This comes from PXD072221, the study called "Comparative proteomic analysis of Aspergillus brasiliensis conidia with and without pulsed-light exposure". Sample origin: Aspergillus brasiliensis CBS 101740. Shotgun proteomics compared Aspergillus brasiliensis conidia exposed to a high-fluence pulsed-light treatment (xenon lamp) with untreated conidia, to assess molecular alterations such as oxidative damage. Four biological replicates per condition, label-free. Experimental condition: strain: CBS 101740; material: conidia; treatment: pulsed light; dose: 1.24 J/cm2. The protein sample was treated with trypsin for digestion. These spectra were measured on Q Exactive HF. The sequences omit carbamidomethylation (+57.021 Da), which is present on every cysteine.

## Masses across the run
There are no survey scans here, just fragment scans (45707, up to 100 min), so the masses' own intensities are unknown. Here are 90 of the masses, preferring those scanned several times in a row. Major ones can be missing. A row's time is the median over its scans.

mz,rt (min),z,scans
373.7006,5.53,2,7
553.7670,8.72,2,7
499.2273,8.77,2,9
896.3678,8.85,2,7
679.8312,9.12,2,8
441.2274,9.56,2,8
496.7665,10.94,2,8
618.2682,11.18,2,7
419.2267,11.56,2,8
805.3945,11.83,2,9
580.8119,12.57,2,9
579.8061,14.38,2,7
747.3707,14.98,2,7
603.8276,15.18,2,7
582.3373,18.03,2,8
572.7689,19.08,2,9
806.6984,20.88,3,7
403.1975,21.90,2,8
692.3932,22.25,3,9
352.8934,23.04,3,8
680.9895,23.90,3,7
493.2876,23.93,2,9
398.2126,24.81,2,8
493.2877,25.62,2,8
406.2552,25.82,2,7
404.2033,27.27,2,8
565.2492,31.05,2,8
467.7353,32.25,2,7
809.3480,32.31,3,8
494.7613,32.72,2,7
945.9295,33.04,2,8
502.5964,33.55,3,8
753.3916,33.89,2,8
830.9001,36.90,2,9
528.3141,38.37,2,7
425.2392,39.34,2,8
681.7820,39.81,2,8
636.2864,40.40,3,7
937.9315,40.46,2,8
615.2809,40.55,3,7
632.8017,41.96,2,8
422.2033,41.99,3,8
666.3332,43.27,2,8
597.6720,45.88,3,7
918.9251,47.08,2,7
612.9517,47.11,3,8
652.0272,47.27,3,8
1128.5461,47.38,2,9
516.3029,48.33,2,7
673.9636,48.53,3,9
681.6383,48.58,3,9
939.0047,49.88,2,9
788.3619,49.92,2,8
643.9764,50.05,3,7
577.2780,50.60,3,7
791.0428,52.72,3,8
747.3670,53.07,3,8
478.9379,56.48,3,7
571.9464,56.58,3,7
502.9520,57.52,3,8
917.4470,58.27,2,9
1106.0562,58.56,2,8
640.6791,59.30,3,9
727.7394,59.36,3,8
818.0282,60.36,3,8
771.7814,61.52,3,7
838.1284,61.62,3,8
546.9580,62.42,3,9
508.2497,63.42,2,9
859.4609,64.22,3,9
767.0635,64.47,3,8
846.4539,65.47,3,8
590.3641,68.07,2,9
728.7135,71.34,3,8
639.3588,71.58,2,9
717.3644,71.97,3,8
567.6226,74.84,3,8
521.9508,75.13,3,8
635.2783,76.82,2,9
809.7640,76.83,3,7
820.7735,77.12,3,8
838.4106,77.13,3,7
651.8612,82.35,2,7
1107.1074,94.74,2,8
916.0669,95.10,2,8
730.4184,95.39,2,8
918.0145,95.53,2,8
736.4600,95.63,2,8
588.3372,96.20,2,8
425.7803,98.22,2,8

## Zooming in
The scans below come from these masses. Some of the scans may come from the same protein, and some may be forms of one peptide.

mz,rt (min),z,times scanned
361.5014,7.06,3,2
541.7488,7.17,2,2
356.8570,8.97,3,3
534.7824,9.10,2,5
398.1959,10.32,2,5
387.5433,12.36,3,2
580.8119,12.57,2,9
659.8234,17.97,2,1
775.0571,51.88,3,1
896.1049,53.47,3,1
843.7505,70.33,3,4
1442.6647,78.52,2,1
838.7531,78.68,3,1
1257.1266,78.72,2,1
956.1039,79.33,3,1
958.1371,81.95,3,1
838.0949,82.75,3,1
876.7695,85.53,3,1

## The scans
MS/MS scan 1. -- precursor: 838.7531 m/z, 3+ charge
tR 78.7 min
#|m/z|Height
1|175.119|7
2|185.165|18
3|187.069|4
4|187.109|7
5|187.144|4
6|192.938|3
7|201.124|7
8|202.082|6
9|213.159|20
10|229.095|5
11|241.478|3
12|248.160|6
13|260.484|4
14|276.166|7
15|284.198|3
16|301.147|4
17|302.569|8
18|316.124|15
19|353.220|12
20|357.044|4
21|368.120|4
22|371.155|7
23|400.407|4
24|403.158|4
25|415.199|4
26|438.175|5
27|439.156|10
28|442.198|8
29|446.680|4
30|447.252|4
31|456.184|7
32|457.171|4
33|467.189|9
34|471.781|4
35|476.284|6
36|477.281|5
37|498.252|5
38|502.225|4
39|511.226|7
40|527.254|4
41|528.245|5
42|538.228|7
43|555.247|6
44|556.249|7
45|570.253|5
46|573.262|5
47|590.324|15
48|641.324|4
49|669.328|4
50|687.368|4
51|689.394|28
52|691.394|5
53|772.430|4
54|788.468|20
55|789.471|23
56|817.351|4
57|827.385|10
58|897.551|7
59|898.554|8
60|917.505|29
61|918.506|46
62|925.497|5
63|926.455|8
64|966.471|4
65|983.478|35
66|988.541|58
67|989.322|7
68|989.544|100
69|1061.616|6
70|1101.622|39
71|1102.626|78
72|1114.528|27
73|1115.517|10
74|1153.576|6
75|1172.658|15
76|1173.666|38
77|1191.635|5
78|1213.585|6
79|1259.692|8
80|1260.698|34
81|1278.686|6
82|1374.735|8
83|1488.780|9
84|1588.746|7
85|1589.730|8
Ranking:
#1 VIISAPSADAPMFVMGVNNTSYTK at M+1 90%
Source protein: Glyceraldehyde-3-phosphate dehydrogenase (ASPBRDRAFT_196232, A0A1L9UKG1)
Peaks accounted for:
248.160: y2
498.252: y4
827.385: y7
926.455: y8
983.478: y9
1213.585: y11
1588.746: y14
213.159: b2
925.497: b10
185.165: a2

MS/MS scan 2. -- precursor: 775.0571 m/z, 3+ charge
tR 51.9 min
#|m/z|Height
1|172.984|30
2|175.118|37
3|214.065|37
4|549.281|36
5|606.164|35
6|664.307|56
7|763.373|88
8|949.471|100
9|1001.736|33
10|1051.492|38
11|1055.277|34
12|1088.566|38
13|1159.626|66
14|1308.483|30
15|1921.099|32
Ranking:
#1 LTGM[Oxidation]AMRVPTSNVSVVDLTCR 45%
#2 LTGMAM[Oxidation]RVPTSNVSVVDLTCR 45%
These differ only in where the modification sits.
Source protein: Glyceraldehyde-3-phosphate dehydrogenase (ASPBRDRAFT_196232, A0A1L9UKG1)
Peaks accounted for under the best match:
175.118: y1
549.281: y4
664.307: y5
763.373: y6
949.471: y8

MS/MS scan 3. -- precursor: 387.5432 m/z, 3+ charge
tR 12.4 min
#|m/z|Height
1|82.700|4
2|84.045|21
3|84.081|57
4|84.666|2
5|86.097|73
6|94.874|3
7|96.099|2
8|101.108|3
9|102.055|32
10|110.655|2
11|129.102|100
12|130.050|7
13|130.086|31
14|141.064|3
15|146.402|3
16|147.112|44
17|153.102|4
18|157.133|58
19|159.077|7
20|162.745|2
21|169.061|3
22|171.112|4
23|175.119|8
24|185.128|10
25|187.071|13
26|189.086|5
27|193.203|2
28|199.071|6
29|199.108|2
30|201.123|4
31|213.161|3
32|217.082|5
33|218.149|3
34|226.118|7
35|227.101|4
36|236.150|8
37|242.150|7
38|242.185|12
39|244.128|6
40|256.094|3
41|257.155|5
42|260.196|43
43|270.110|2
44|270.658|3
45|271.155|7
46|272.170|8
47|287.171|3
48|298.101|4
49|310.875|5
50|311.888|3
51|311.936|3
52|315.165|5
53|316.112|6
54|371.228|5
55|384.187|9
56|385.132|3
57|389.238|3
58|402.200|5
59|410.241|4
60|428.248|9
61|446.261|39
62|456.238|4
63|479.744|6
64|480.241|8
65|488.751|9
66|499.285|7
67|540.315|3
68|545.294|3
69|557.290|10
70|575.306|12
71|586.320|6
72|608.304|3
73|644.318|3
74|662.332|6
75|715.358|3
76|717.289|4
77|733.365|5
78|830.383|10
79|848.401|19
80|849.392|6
Ranking:
#1 ALKDASEGELK 99%
Source protein: Glyceraldehyde-3-phosphate dehydrogenase (ASPBRDRAFT_196232, A0A1L9UKG1)
Peaks accounted for:
147.112: y1
260.196: y2
389.238: y3
446.261: y4
575.306: y5
662.332: y6
733.365: y7
848.401: y8
488.751: y9++
545.294: y10++
185.128: b2
428.248: b4
499.285: b5
586.320: b6
715.358: b7
129.102: y1-H2O
130.086: y1-NH3
242.185: y2-H2O
371.228: y3-H2O
557.290: y5-H2O
644.318: y6-H2O
830.383: y8-H2O
479.744: y9-H2O++
480.241: y9-NH3++
410.241: b4-H2O
157.133: a2
141.064: int. AS-H2O
159.077: int. AS
187.071: int. DA
189.086: int. SE-CO
199.071: int. SE-H2O
217.082: int. SE
244.128: int. KD
298.101: int. EGE-H2O
315.165: int. KDA
316.112: int. EGE
402.200: int. KDAS
84.045: Imm-E-H2O
84.081: Imm-K-NH3
86.097: Imm-L/I
101.108: Imm-K
102.055: Imm-E

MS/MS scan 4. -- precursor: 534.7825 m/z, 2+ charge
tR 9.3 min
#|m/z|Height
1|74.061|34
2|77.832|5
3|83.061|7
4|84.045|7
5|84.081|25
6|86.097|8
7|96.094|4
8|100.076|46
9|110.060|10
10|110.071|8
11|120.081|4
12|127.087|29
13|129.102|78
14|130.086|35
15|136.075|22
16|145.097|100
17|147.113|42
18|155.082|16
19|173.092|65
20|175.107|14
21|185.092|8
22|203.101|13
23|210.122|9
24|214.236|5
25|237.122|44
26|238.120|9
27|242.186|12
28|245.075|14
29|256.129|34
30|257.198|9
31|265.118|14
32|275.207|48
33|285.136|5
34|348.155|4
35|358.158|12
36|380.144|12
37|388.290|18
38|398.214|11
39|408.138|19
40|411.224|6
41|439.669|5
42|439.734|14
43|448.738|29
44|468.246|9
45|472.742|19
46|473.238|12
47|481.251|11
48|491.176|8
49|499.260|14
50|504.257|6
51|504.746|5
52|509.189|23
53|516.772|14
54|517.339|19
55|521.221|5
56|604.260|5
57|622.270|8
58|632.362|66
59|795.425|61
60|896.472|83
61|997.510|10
Ranking:
#1 ATTYDEIKK 99%
Source protein: Glyceraldehyde-3-phosphate dehydrogenase (ASPBRDRAFT_196232, A0A1L9UKG1)
Peaks accounted for:
147.113: y1
275.207: y2
388.290: y3
517.339: y4
632.362: y5
795.425: y6
398.214: y6++
896.472: y7
448.738: y7++
997.510: y8
499.260: y8++
173.092: b2
129.102: y1-H2O
130.086: y1-NH3
257.198: y2-H2O
439.734: y7-H2O++
155.082: b2-H2O
256.129: b3-H2O
145.097: a2
175.107: int. TT-CO
185.092: int. TT-H2O
203.101: int. TT
237.122: int. TY-CO
242.186: int. IK
245.075: int. DE
265.118: int. TY
358.158: int. DEI
380.144: int. TYD
408.138: int. YDE
509.189: int. TYDE
521.221: int. YDEI
74.061: Imm-T
84.045: Imm-E-H2O
84.081: Imm-K-NH3
86.097: Imm-L/I
136.075: Imm-Y

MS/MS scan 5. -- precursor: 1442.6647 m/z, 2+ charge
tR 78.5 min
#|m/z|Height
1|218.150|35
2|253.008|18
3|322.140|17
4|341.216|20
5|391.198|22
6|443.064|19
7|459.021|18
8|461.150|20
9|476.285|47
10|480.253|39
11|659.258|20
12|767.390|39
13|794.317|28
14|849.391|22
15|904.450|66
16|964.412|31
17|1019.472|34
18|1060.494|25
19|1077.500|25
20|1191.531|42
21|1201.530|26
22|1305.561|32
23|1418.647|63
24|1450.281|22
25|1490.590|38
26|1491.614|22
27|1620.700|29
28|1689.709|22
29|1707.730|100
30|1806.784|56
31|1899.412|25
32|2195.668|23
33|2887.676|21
Ranking:
#1 GILGYTEDDIVSSDLNGDDHSSIFDAK at M+1 99%
Source protein: Glyceraldehyde-3-phosphate dehydrogenase (ASPBRDRAFT_196232, A0A1L9UKG1)
Peaks accounted for:
218.150: y2
767.390: y7
904.450: y8
1019.472: y9
1191.531: y11
1305.561: y12
1418.647: y13
1620.700: y15
1707.730: y16
1806.784: y17
341.216: b4
849.391: b8
964.412: b9
1077.500: b10
1689.709: y16-H2O
322.140: int. GYT
461.150: int. TEDD

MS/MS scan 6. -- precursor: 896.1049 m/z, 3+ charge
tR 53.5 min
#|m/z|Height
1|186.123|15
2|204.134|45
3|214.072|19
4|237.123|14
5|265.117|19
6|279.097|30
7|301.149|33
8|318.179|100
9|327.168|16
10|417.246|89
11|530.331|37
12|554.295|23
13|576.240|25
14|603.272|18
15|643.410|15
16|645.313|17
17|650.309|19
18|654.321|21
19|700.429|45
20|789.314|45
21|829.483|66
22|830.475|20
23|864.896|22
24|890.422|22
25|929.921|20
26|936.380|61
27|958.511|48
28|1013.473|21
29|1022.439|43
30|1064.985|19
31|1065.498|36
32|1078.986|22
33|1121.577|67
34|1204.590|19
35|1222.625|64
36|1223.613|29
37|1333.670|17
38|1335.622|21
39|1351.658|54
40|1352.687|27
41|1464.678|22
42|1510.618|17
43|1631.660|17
Ranking:
#1 YDSTHGQFKGTIETYEEGLIVNGK 99%
Source protein: Glyceraldehyde-3-phosphate dehydrogenase (ASPBRDRAFT_196232, A0A1L9UKG1)
Peaks accounted for:
204.134: y2
318.179: y3
417.246: y4
530.331: y5
643.410: y6
700.429: y7
829.483: y8
958.511: y9
1121.577: y10
1222.625: y11
1351.658: y12
1204.590: y22++
279.097: b2
789.314: b7
936.380: b8
1335.622: b12
1464.678: b13
864.896: b15++
1022.439: b18++
1078.986: b19++
186.123: y2-H2O
301.149: y3-NH3
1333.670: y12-H2O
603.272: b11-NH3++
890.422: p-NH3+++
237.123: int. TY-CO
265.117: int. TY

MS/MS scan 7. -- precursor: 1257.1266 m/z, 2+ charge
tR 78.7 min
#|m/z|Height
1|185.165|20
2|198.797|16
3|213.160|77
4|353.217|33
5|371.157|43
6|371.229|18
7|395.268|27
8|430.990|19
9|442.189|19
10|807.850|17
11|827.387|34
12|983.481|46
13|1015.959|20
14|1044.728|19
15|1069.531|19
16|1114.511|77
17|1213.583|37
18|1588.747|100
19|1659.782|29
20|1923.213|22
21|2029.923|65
Ranking:
#1 VIISAPSADAPMFVMGVNNTSYTK 90%
Source protein: Glyceraldehyde-3-phosphate dehydrogenase (ASPBRDRAFT_196232, A0A1L9UKG1)
Peaks accounted for:
827.387: y7
983.481: y9
1114.511: y10
1213.583: y11
1588.747: y14
1659.782: y15
2029.923: y19
213.160: b2
395.268: b4-H2O
185.165: a2
371.157: int. PSAD
442.189: int. PSADA

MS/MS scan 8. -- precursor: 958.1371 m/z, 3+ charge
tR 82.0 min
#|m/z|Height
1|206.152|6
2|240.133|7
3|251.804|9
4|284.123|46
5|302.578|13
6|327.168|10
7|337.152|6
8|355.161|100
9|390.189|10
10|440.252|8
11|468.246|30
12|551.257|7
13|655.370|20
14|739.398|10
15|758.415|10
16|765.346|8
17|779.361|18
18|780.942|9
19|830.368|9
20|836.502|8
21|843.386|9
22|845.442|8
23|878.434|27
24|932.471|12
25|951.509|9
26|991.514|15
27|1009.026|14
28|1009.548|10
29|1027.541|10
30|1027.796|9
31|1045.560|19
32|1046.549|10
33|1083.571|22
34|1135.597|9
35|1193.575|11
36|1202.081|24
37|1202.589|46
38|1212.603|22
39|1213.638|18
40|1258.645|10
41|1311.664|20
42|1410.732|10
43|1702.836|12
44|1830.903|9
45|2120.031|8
Ranking:
#1 DPAAIPWSTTGAEYVVESTGVFTTKDK at M+2 90%
Source protein: Glyceraldehyde-3-phosphate dehydrogenase (ASPBRDRAFT_196232, A0A1L9UKG1)
Peaks accounted for:
739.398: y6
1083.571: y10
1212.603: y11
1311.664: y12
1410.732: y13
1702.836: y15
1830.903: y17
2120.031: y20
1202.081: y22++
1258.645: y23++
284.123: b3
355.161: b4
468.246: b5
878.434: y16-H2O++
1193.575: y22-NH3++
337.152: b4-H2O
440.252: a5
240.133: int. PAA
1202.589: y22++ isotope

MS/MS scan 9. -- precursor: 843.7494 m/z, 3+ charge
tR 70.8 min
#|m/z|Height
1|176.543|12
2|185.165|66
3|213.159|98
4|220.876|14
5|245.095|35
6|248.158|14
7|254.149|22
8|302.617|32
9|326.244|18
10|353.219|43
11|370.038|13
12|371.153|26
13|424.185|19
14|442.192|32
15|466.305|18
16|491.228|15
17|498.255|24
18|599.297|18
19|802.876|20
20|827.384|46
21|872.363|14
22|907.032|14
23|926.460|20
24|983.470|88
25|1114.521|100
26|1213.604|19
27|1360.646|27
Compared with scan 7, this peptide measures about 15.99 Da heavier. The peaks in common include scan 7's b2, y7, y9, y10 and y11.
Ranking:
#1 VIISAPSADAPM[Oxidation]FVMGVNNTSYTK 99%
Source protein: Glyceraldehyde-3-phosphate dehydrogenase (ASPBRDRAFT_196232, A0A1L9UKG1)
Peaks accounted for:
248.158: y2
498.255: y4
599.297: y5
827.384: y7
926.460: y8
983.470: y9
1114.521: y10
1213.604: y11
1360.646: y12
802.876: y14++
213.159: b2
326.244: b3
466.305: b5-H2O
185.165: a2
245.095: int. PM[Oxidation]
371.153: int. PSAD
442.192: int. PSADA
491.228: int. PM[Oxidation]FV

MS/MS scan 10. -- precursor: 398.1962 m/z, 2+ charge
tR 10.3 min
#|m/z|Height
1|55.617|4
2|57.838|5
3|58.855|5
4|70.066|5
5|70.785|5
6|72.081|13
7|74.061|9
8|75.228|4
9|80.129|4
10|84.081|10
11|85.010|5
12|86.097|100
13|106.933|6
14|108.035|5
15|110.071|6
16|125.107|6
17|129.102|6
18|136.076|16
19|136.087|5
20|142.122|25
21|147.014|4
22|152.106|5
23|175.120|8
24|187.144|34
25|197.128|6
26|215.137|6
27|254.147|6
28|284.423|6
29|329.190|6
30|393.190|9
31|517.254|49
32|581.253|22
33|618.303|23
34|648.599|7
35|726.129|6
Ranking:
#1 LTGMAM[Oxidation]R 85%
#2 something unlisted 15%
Source protein: Glyceraldehyde-3-phosphate dehydrogenase (ASPBRDRAFT_196232, A0A1L9UKG1)
Peaks accounted for:
175.120: y1
393.190: y3
581.253: y5
215.137: b2
517.254: y5-CH4SO
618.303: y6-CH4SO
197.128: b2-H2O
254.147: b3-H2O
187.144: a2
74.061: Imm-T
86.097: Imm-L/I

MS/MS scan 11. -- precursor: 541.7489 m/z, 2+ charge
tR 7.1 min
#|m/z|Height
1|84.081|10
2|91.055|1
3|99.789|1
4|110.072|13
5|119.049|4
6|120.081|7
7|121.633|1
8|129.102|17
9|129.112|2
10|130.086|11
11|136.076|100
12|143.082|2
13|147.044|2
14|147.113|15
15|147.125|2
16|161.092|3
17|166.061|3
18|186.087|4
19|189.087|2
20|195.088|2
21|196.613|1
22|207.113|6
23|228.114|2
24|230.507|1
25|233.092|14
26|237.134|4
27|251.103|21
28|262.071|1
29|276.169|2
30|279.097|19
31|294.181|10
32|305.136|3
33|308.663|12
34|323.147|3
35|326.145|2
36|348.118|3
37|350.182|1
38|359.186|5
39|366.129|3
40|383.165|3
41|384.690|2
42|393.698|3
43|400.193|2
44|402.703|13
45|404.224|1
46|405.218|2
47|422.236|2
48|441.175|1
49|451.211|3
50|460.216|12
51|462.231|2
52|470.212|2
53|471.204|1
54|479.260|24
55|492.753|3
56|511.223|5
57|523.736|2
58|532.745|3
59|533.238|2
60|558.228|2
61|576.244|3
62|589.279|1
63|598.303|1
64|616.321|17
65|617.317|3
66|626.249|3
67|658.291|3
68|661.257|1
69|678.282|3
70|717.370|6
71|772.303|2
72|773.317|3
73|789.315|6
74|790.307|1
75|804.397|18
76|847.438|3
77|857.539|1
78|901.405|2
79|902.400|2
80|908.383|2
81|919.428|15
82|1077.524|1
Ranking:
#1 YDSTHGQFK 99%
Source protein: Glyceraldehyde-3-phosphate dehydrogenase (ASPBRDRAFT_196232, A0A1L9UKG1)
Peaks accounted for:
147.113: y1
294.181: y2
422.236: y3
479.260: y4
616.321: y5
308.663: y5++
717.370: y6
359.186: y6++
804.397: y7
402.703: y7++
919.428: y8
460.216: y8++
279.097: b2
366.129: b3
661.257: b6
789.315: b7
129.102: y1-H2O
130.086: y1-NH3
276.169: y2-H2O
405.218: y3-NH3
462.231: y4-NH3
350.182: y6-H2O++
393.698: y7-H2O++
901.405: y8-H2O
902.400: y8-NH3
451.211: y8-H2O++
348.118: b3-H2O
251.103: a2
532.745: p-H2O++
533.238: p-NH3++
161.092: int. ST-CO
186.087: int. GQ
189.087: int. ST
195.088: int. HG
323.147: int. HGQ
326.145: int. STH
383.165: int. STHG
441.175: int. DSTH
470.212: int. HGQF
84.081: Imm-K-NH3
110.072: Imm-H
120.081: Imm-F
136.076: Imm-Y

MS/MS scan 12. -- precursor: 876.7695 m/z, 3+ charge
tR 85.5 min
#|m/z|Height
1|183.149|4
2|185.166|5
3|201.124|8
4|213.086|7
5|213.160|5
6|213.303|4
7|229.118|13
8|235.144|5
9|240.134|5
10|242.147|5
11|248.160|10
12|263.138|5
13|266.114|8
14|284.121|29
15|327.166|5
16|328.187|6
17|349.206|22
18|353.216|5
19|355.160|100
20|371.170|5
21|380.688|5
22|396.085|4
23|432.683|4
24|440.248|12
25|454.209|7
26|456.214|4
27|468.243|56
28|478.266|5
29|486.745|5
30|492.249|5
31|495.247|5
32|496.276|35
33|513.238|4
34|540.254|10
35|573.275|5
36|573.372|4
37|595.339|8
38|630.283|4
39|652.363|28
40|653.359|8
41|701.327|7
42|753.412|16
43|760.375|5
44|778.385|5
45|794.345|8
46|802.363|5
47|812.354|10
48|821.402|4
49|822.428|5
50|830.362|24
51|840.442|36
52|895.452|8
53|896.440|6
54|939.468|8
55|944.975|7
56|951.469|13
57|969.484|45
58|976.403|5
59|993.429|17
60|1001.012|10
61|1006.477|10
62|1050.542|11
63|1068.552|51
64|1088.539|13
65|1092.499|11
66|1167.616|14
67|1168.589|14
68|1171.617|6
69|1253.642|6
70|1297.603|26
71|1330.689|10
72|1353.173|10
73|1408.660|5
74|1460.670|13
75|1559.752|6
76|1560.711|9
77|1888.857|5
Ranking:
#1 DPAAIPWSTTGAEYVVESTGVFTTK at M+1 99%
Source protein: Glyceraldehyde-3-phosphate dehydrogenase (ASPBRDRAFT_196232, A0A1L9UKG1)
Peaks accounted for:
248.160: y2
349.206: y3
496.276: y4
595.339: y5
652.363: y6
753.412: y7
840.442: y8
969.484: y9
1068.552: y10
1167.616: y11
1330.689: y12
895.452: y17++
213.086: b2
284.121: b3
355.160: b4
468.243: b5
1297.603: b13
1460.670: b14
1559.752: b15
478.266: y4-H2O
822.428: y8-H2O
951.469: y9-H2O
1050.542: y10-H2O
266.114: b3-H2O
327.166: a4
440.248: a5
201.124: int. VE-CO
229.118: int. VE
235.144: int. YV-CO
240.134: int. PAA
263.138: int. YV
328.187: int. VVE
353.216: int. PAAI
371.170: int. PWS
630.283: int. PWSTTG

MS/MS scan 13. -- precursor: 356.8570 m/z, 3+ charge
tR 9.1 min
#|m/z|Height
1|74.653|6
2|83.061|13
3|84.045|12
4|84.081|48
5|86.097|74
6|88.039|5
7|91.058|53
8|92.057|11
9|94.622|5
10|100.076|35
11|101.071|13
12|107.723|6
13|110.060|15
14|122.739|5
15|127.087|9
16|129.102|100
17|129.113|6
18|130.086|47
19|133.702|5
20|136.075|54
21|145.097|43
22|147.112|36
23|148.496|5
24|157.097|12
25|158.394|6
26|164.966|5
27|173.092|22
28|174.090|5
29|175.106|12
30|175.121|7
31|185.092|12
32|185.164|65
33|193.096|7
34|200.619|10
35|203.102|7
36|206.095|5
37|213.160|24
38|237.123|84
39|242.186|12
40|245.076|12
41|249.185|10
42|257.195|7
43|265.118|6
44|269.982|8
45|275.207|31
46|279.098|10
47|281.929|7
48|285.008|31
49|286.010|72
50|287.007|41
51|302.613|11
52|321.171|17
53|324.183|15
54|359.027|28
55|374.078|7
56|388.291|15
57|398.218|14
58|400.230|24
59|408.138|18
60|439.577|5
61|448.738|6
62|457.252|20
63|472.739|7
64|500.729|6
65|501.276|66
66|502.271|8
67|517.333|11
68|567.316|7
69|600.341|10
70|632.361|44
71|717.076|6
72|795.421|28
Same neutral mass as scan 4, in a different charge state and at about the same time. Shared peaks include scan 4's y1, y2, y3, y4, y5, y6, y6++ and y7++.
Ranking:
#1 ATTYDEIKK 99%
Source protein: Glyceraldehyde-3-phosphate dehydrogenase (ASPBRDRAFT_196232, A0A1L9UKG1)
Peaks accounted for:
147.112: y1
275.207: y2
388.291: y3
517.333: y4
632.361: y5
795.421: y6
398.218: y6++
448.738: y7++
173.092: b2
129.102: y1-H2O
130.086: y1-NH3
257.195: y2-H2O
145.097: a2
408.138: int. YDE
84.045: Imm-E-H2O
84.081: Imm-K-NH3
86.097: Imm-L/I
88.039: Imm-D
136.075: Imm-Y

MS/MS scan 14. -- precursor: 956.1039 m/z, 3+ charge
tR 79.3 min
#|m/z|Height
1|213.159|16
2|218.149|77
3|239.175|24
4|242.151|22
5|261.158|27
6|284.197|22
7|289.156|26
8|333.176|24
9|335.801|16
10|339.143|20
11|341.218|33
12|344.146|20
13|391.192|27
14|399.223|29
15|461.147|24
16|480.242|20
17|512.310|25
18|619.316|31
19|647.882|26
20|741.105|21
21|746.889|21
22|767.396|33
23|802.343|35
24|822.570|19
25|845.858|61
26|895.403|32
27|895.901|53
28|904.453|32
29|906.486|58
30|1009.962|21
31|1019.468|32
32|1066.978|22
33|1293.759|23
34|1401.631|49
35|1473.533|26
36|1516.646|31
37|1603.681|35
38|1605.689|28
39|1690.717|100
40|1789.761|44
Ranking:
#1 GILGYTEDDIVSSDLN[Ammonia-loss]GDDHSSIFDAK 70%
#2 something unlisted 30%
Source protein: Glyceraldehyde-3-phosphate dehydrogenase (ASPBRDRAFT_196232, A0A1L9UKG1), if the peptide is right
Peaks accounted for:
218.149: y2
333.176: y3
480.242: y4
767.396: y7
904.453: y8
1019.468: y9
1401.631: y13
1516.646: y14
1603.681: y15
802.343: y15++
1690.717: y16
845.858: y16++
1789.761: y17
895.403: y17++
1066.978: y20++
284.197: b3
341.218: b4
213.159: int. IV
261.158: int. IF
344.146: int. DDI
461.147: int. TEDD
895.901: y17++ isotope

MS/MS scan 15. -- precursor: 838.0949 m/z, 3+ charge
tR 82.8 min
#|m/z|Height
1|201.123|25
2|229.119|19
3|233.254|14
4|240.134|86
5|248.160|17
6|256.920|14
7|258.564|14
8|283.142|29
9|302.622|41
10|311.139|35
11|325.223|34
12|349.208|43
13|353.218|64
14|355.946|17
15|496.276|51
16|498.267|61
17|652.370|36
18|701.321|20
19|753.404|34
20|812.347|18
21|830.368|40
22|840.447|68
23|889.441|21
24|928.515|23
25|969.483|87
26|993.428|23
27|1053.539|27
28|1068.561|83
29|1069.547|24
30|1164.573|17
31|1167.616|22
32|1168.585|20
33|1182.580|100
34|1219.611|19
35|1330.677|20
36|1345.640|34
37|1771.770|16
Ranking:
#1 PAAIPWSTTGAEYVVESTGVFTTK 99%
Source protein: Glyceraldehyde-3-phosphate dehydrogenase (ASPBRDRAFT_196232, A0A1L9UKG1)
Peaks accounted for:
248.160: y2
349.208: y3
496.276: y4
652.370: y6
753.404: y7
840.447: y8
969.483: y9
1068.561: y10
1167.616: y11
1330.677: y12
240.134: b3
353.218: b4
1053.539: b11
1182.580: b12
1345.640: b13
1164.573: b12-H2O
325.223: a4
201.123: int. VE-CO
229.119: int. VE

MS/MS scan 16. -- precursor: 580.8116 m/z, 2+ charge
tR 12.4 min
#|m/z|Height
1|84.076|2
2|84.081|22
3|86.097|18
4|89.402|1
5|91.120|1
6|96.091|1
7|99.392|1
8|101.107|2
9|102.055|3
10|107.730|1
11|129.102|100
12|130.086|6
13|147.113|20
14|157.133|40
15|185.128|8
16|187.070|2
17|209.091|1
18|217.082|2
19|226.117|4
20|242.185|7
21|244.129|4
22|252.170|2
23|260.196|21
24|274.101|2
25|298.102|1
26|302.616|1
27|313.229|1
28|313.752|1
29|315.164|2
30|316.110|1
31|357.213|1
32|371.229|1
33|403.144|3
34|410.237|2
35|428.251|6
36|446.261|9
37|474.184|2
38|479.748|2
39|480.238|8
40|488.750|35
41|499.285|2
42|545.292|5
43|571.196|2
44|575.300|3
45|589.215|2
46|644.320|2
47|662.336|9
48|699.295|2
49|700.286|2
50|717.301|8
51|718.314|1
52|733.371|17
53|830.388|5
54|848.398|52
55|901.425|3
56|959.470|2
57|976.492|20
The same neutral mass as scan 3, at another charge and at about the same time. Recurring here: scan 3's y2, y4, y5, y6, y7, y8, y9++ and y10++.
Ranking:
#1 ALKDASEGELK 99%
Source protein: Glyceraldehyde-3-phosphate dehydrogenase (ASPBRDRAFT_196232, A0A1L9UKG1)
Peaks accounted for:
147.113: y1
260.196: y2
446.261: y4
575.300: y5
662.336: y6
733.371: y7
848.398: y8
976.492: y9
488.750: y9++
545.292: y10++
185.128: b2
428.251: b4
499.285: b5
901.425: b9
129.102: y1-H2O
130.086: y1-NH3
242.185: y2-H2O
371.229: y3-H2O
644.320: y6-H2O
830.388: y8-H2O
959.470: y9-NH3
479.748: y9-H2O++
480.238: y9-NH3++
410.237: b4-H2O
157.133: a2
187.070: int. DA
217.082: int. SE
244.129: int. KD
274.101: int. DAS
315.164: int. KDA
357.213: int. LKD
403.144: int. DASE
84.081: Imm-K-NH3
86.097: Imm-L/I
101.107: Imm-K
102.055: Imm-E

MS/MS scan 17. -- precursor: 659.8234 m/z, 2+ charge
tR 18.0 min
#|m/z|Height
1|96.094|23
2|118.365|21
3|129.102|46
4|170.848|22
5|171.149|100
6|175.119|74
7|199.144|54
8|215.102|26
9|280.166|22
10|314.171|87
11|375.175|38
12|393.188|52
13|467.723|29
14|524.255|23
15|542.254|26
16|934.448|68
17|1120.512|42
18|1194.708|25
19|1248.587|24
Ranking:
#1 VVDAPSNKDW[Dioxidation]R 90%
Source protein: Glyceraldehyde-3-phosphate dehydrogenase (ASPBRDRAFT_196232, A0A1L9UKG1)
Peaks accounted for:
175.119: y1
393.188: y2
934.448: y7
467.723: y7++
1120.512: y9
199.144: b2
314.171: b3
375.175: y2-H2O
171.149: a2
215.102: int. VD
542.254: int. PSNKD

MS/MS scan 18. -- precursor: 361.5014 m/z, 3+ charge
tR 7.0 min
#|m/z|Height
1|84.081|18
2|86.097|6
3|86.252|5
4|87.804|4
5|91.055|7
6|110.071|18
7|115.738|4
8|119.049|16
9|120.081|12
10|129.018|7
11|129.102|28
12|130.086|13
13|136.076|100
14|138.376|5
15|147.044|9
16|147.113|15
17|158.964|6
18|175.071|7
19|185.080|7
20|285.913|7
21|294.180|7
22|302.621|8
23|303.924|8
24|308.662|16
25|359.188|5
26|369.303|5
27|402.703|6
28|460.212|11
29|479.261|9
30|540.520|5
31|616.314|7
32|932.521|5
The same neutral mass as scan 11, in a different charge state and at about the same time. Shared peaks include scan 11's y1, y2, y4, y5, y5++, y6++, y7++ and y8++.
Ranking:
#1 YDSTHGQFK 99%
Source protein: Glyceraldehyde-3-phosphate dehydrogenase (ASPBRDRAFT_196232, A0A1L9UKG1)
Peaks accounted for:
147.113: y1
294.180: y2
479.261: y4
616.314: y5
308.662: y5++
359.188: y6++
402.703: y7++
460.212: y8++
302.621: b5++
129.102: y1-H2O
130.086: y1-NH3
84.081: Imm-K-NH3
110.071: Imm-H
120.081: Imm-F
136.076: Imm-Y

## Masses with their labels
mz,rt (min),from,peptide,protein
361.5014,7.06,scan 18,YDSTHGQFK,Glyceraldehyde-3-phosphate dehydrogenase (A0A1L9UKG1)
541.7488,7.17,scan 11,YDSTHGQFK,Glyceraldehyde-3-phosphate dehydrogenase (A0A1L9UKG1)
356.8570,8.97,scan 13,ATTYDEIKK,Glyceraldehyde-3-phosphate dehydrogenase (A0A1L9UKG1)
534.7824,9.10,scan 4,ATTYDEIKK,Glyceraldehyde-3-phosphate dehydrogenase (A0A1L9UKG1)
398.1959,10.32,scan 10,LTGMAM[Oxidation]R,Glyceraldehyde-3-phosphate dehydrogenase (A0A1L9UKG1)
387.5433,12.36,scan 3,ALKDASEGELK,Glyceraldehyde-3-phosphate dehydrogenase (A0A1L9UKG1)
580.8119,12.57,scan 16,ALKDASEGELK,Glyceraldehyde-3-phosphate dehydrogenase (A0A1L9UKG1)
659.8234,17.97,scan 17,VVDAPSNKDW[Dioxidation]R,Glyceraldehyde-3-phosphate dehydrogenase (A0A1L9UKG1)
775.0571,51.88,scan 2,LTGM[Oxidation]AMRVPTSNVSVVDLTCR (site uncertain),Glyceraldehyde-3-phosphate dehydrogenase (A0A1L9UKG1)
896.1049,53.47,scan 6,YDSTHGQFKGTIETYEEGLIVNGK,Glyceraldehyde-3-phosphate dehydrogenase (A0A1L9UKG1)
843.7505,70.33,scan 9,VIISAPSADAPM[Oxidation]FVMGVNNTSYTK,Glyceraldehyde-3-phosphate dehydrogenase (A0A1L9UKG1)
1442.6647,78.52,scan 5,GILGYTEDDIVSSDLNGDDHSSIFDAK at M+1,Glyceraldehyde-3-phosphate dehydrogenase (A0A1L9UKG1)
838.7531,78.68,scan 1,VIISAPSADAPMFVMGVNNTSYTK at M+1,Glyceraldehyde-3-phosphate dehydrogenase (A0A1L9UKG1)
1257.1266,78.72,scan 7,VIISAPSADAPMFVMGVNNTSYTK,Glyceraldehyde-3-phosphate dehydrogenase (A0A1L9UKG1)
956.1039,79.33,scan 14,GILGYTEDDIVSSDLN[Ammonia-loss]GDDHSSIFDAK (uncertain),"Glyceraldehyde-3-phosphate dehydrogenase (A0A1L9UKG1), if the peptide is right"
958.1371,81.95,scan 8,DPAAIPWSTTGAEYVVESTGVFTTKDK at M+2,Glyceraldehyde-3-phosphate dehydrogenase (A0A1L9UKG1)
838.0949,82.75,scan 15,PAAIPWSTTGAEYVVESTGVFTTK,Glyceraldehyde-3-phosphate dehydrogenase (A0A1L9UKG1)
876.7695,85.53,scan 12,DPAAIPWSTTGAEYVVESTGVFTTK at M+1,Glyceraldehyde-3-phosphate dehydrogenase (A0A1L9UKG1)

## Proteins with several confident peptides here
- Scans 1, 2, 3, 4, 5, 6, 7, 8, 9, 10, 11, 12, 13, 15, 16, 17 and 18: 12 peptides of Glyceraldehyde-3-phosphate dehydrogenase (ASPBRDRAFT_196232, A0A1L9UKG1). These scans cover residues 48-71, 80-106, 118-141, 186-196, 227-247 and 251-297 of its 336 residues. Scan 14 may belong here too.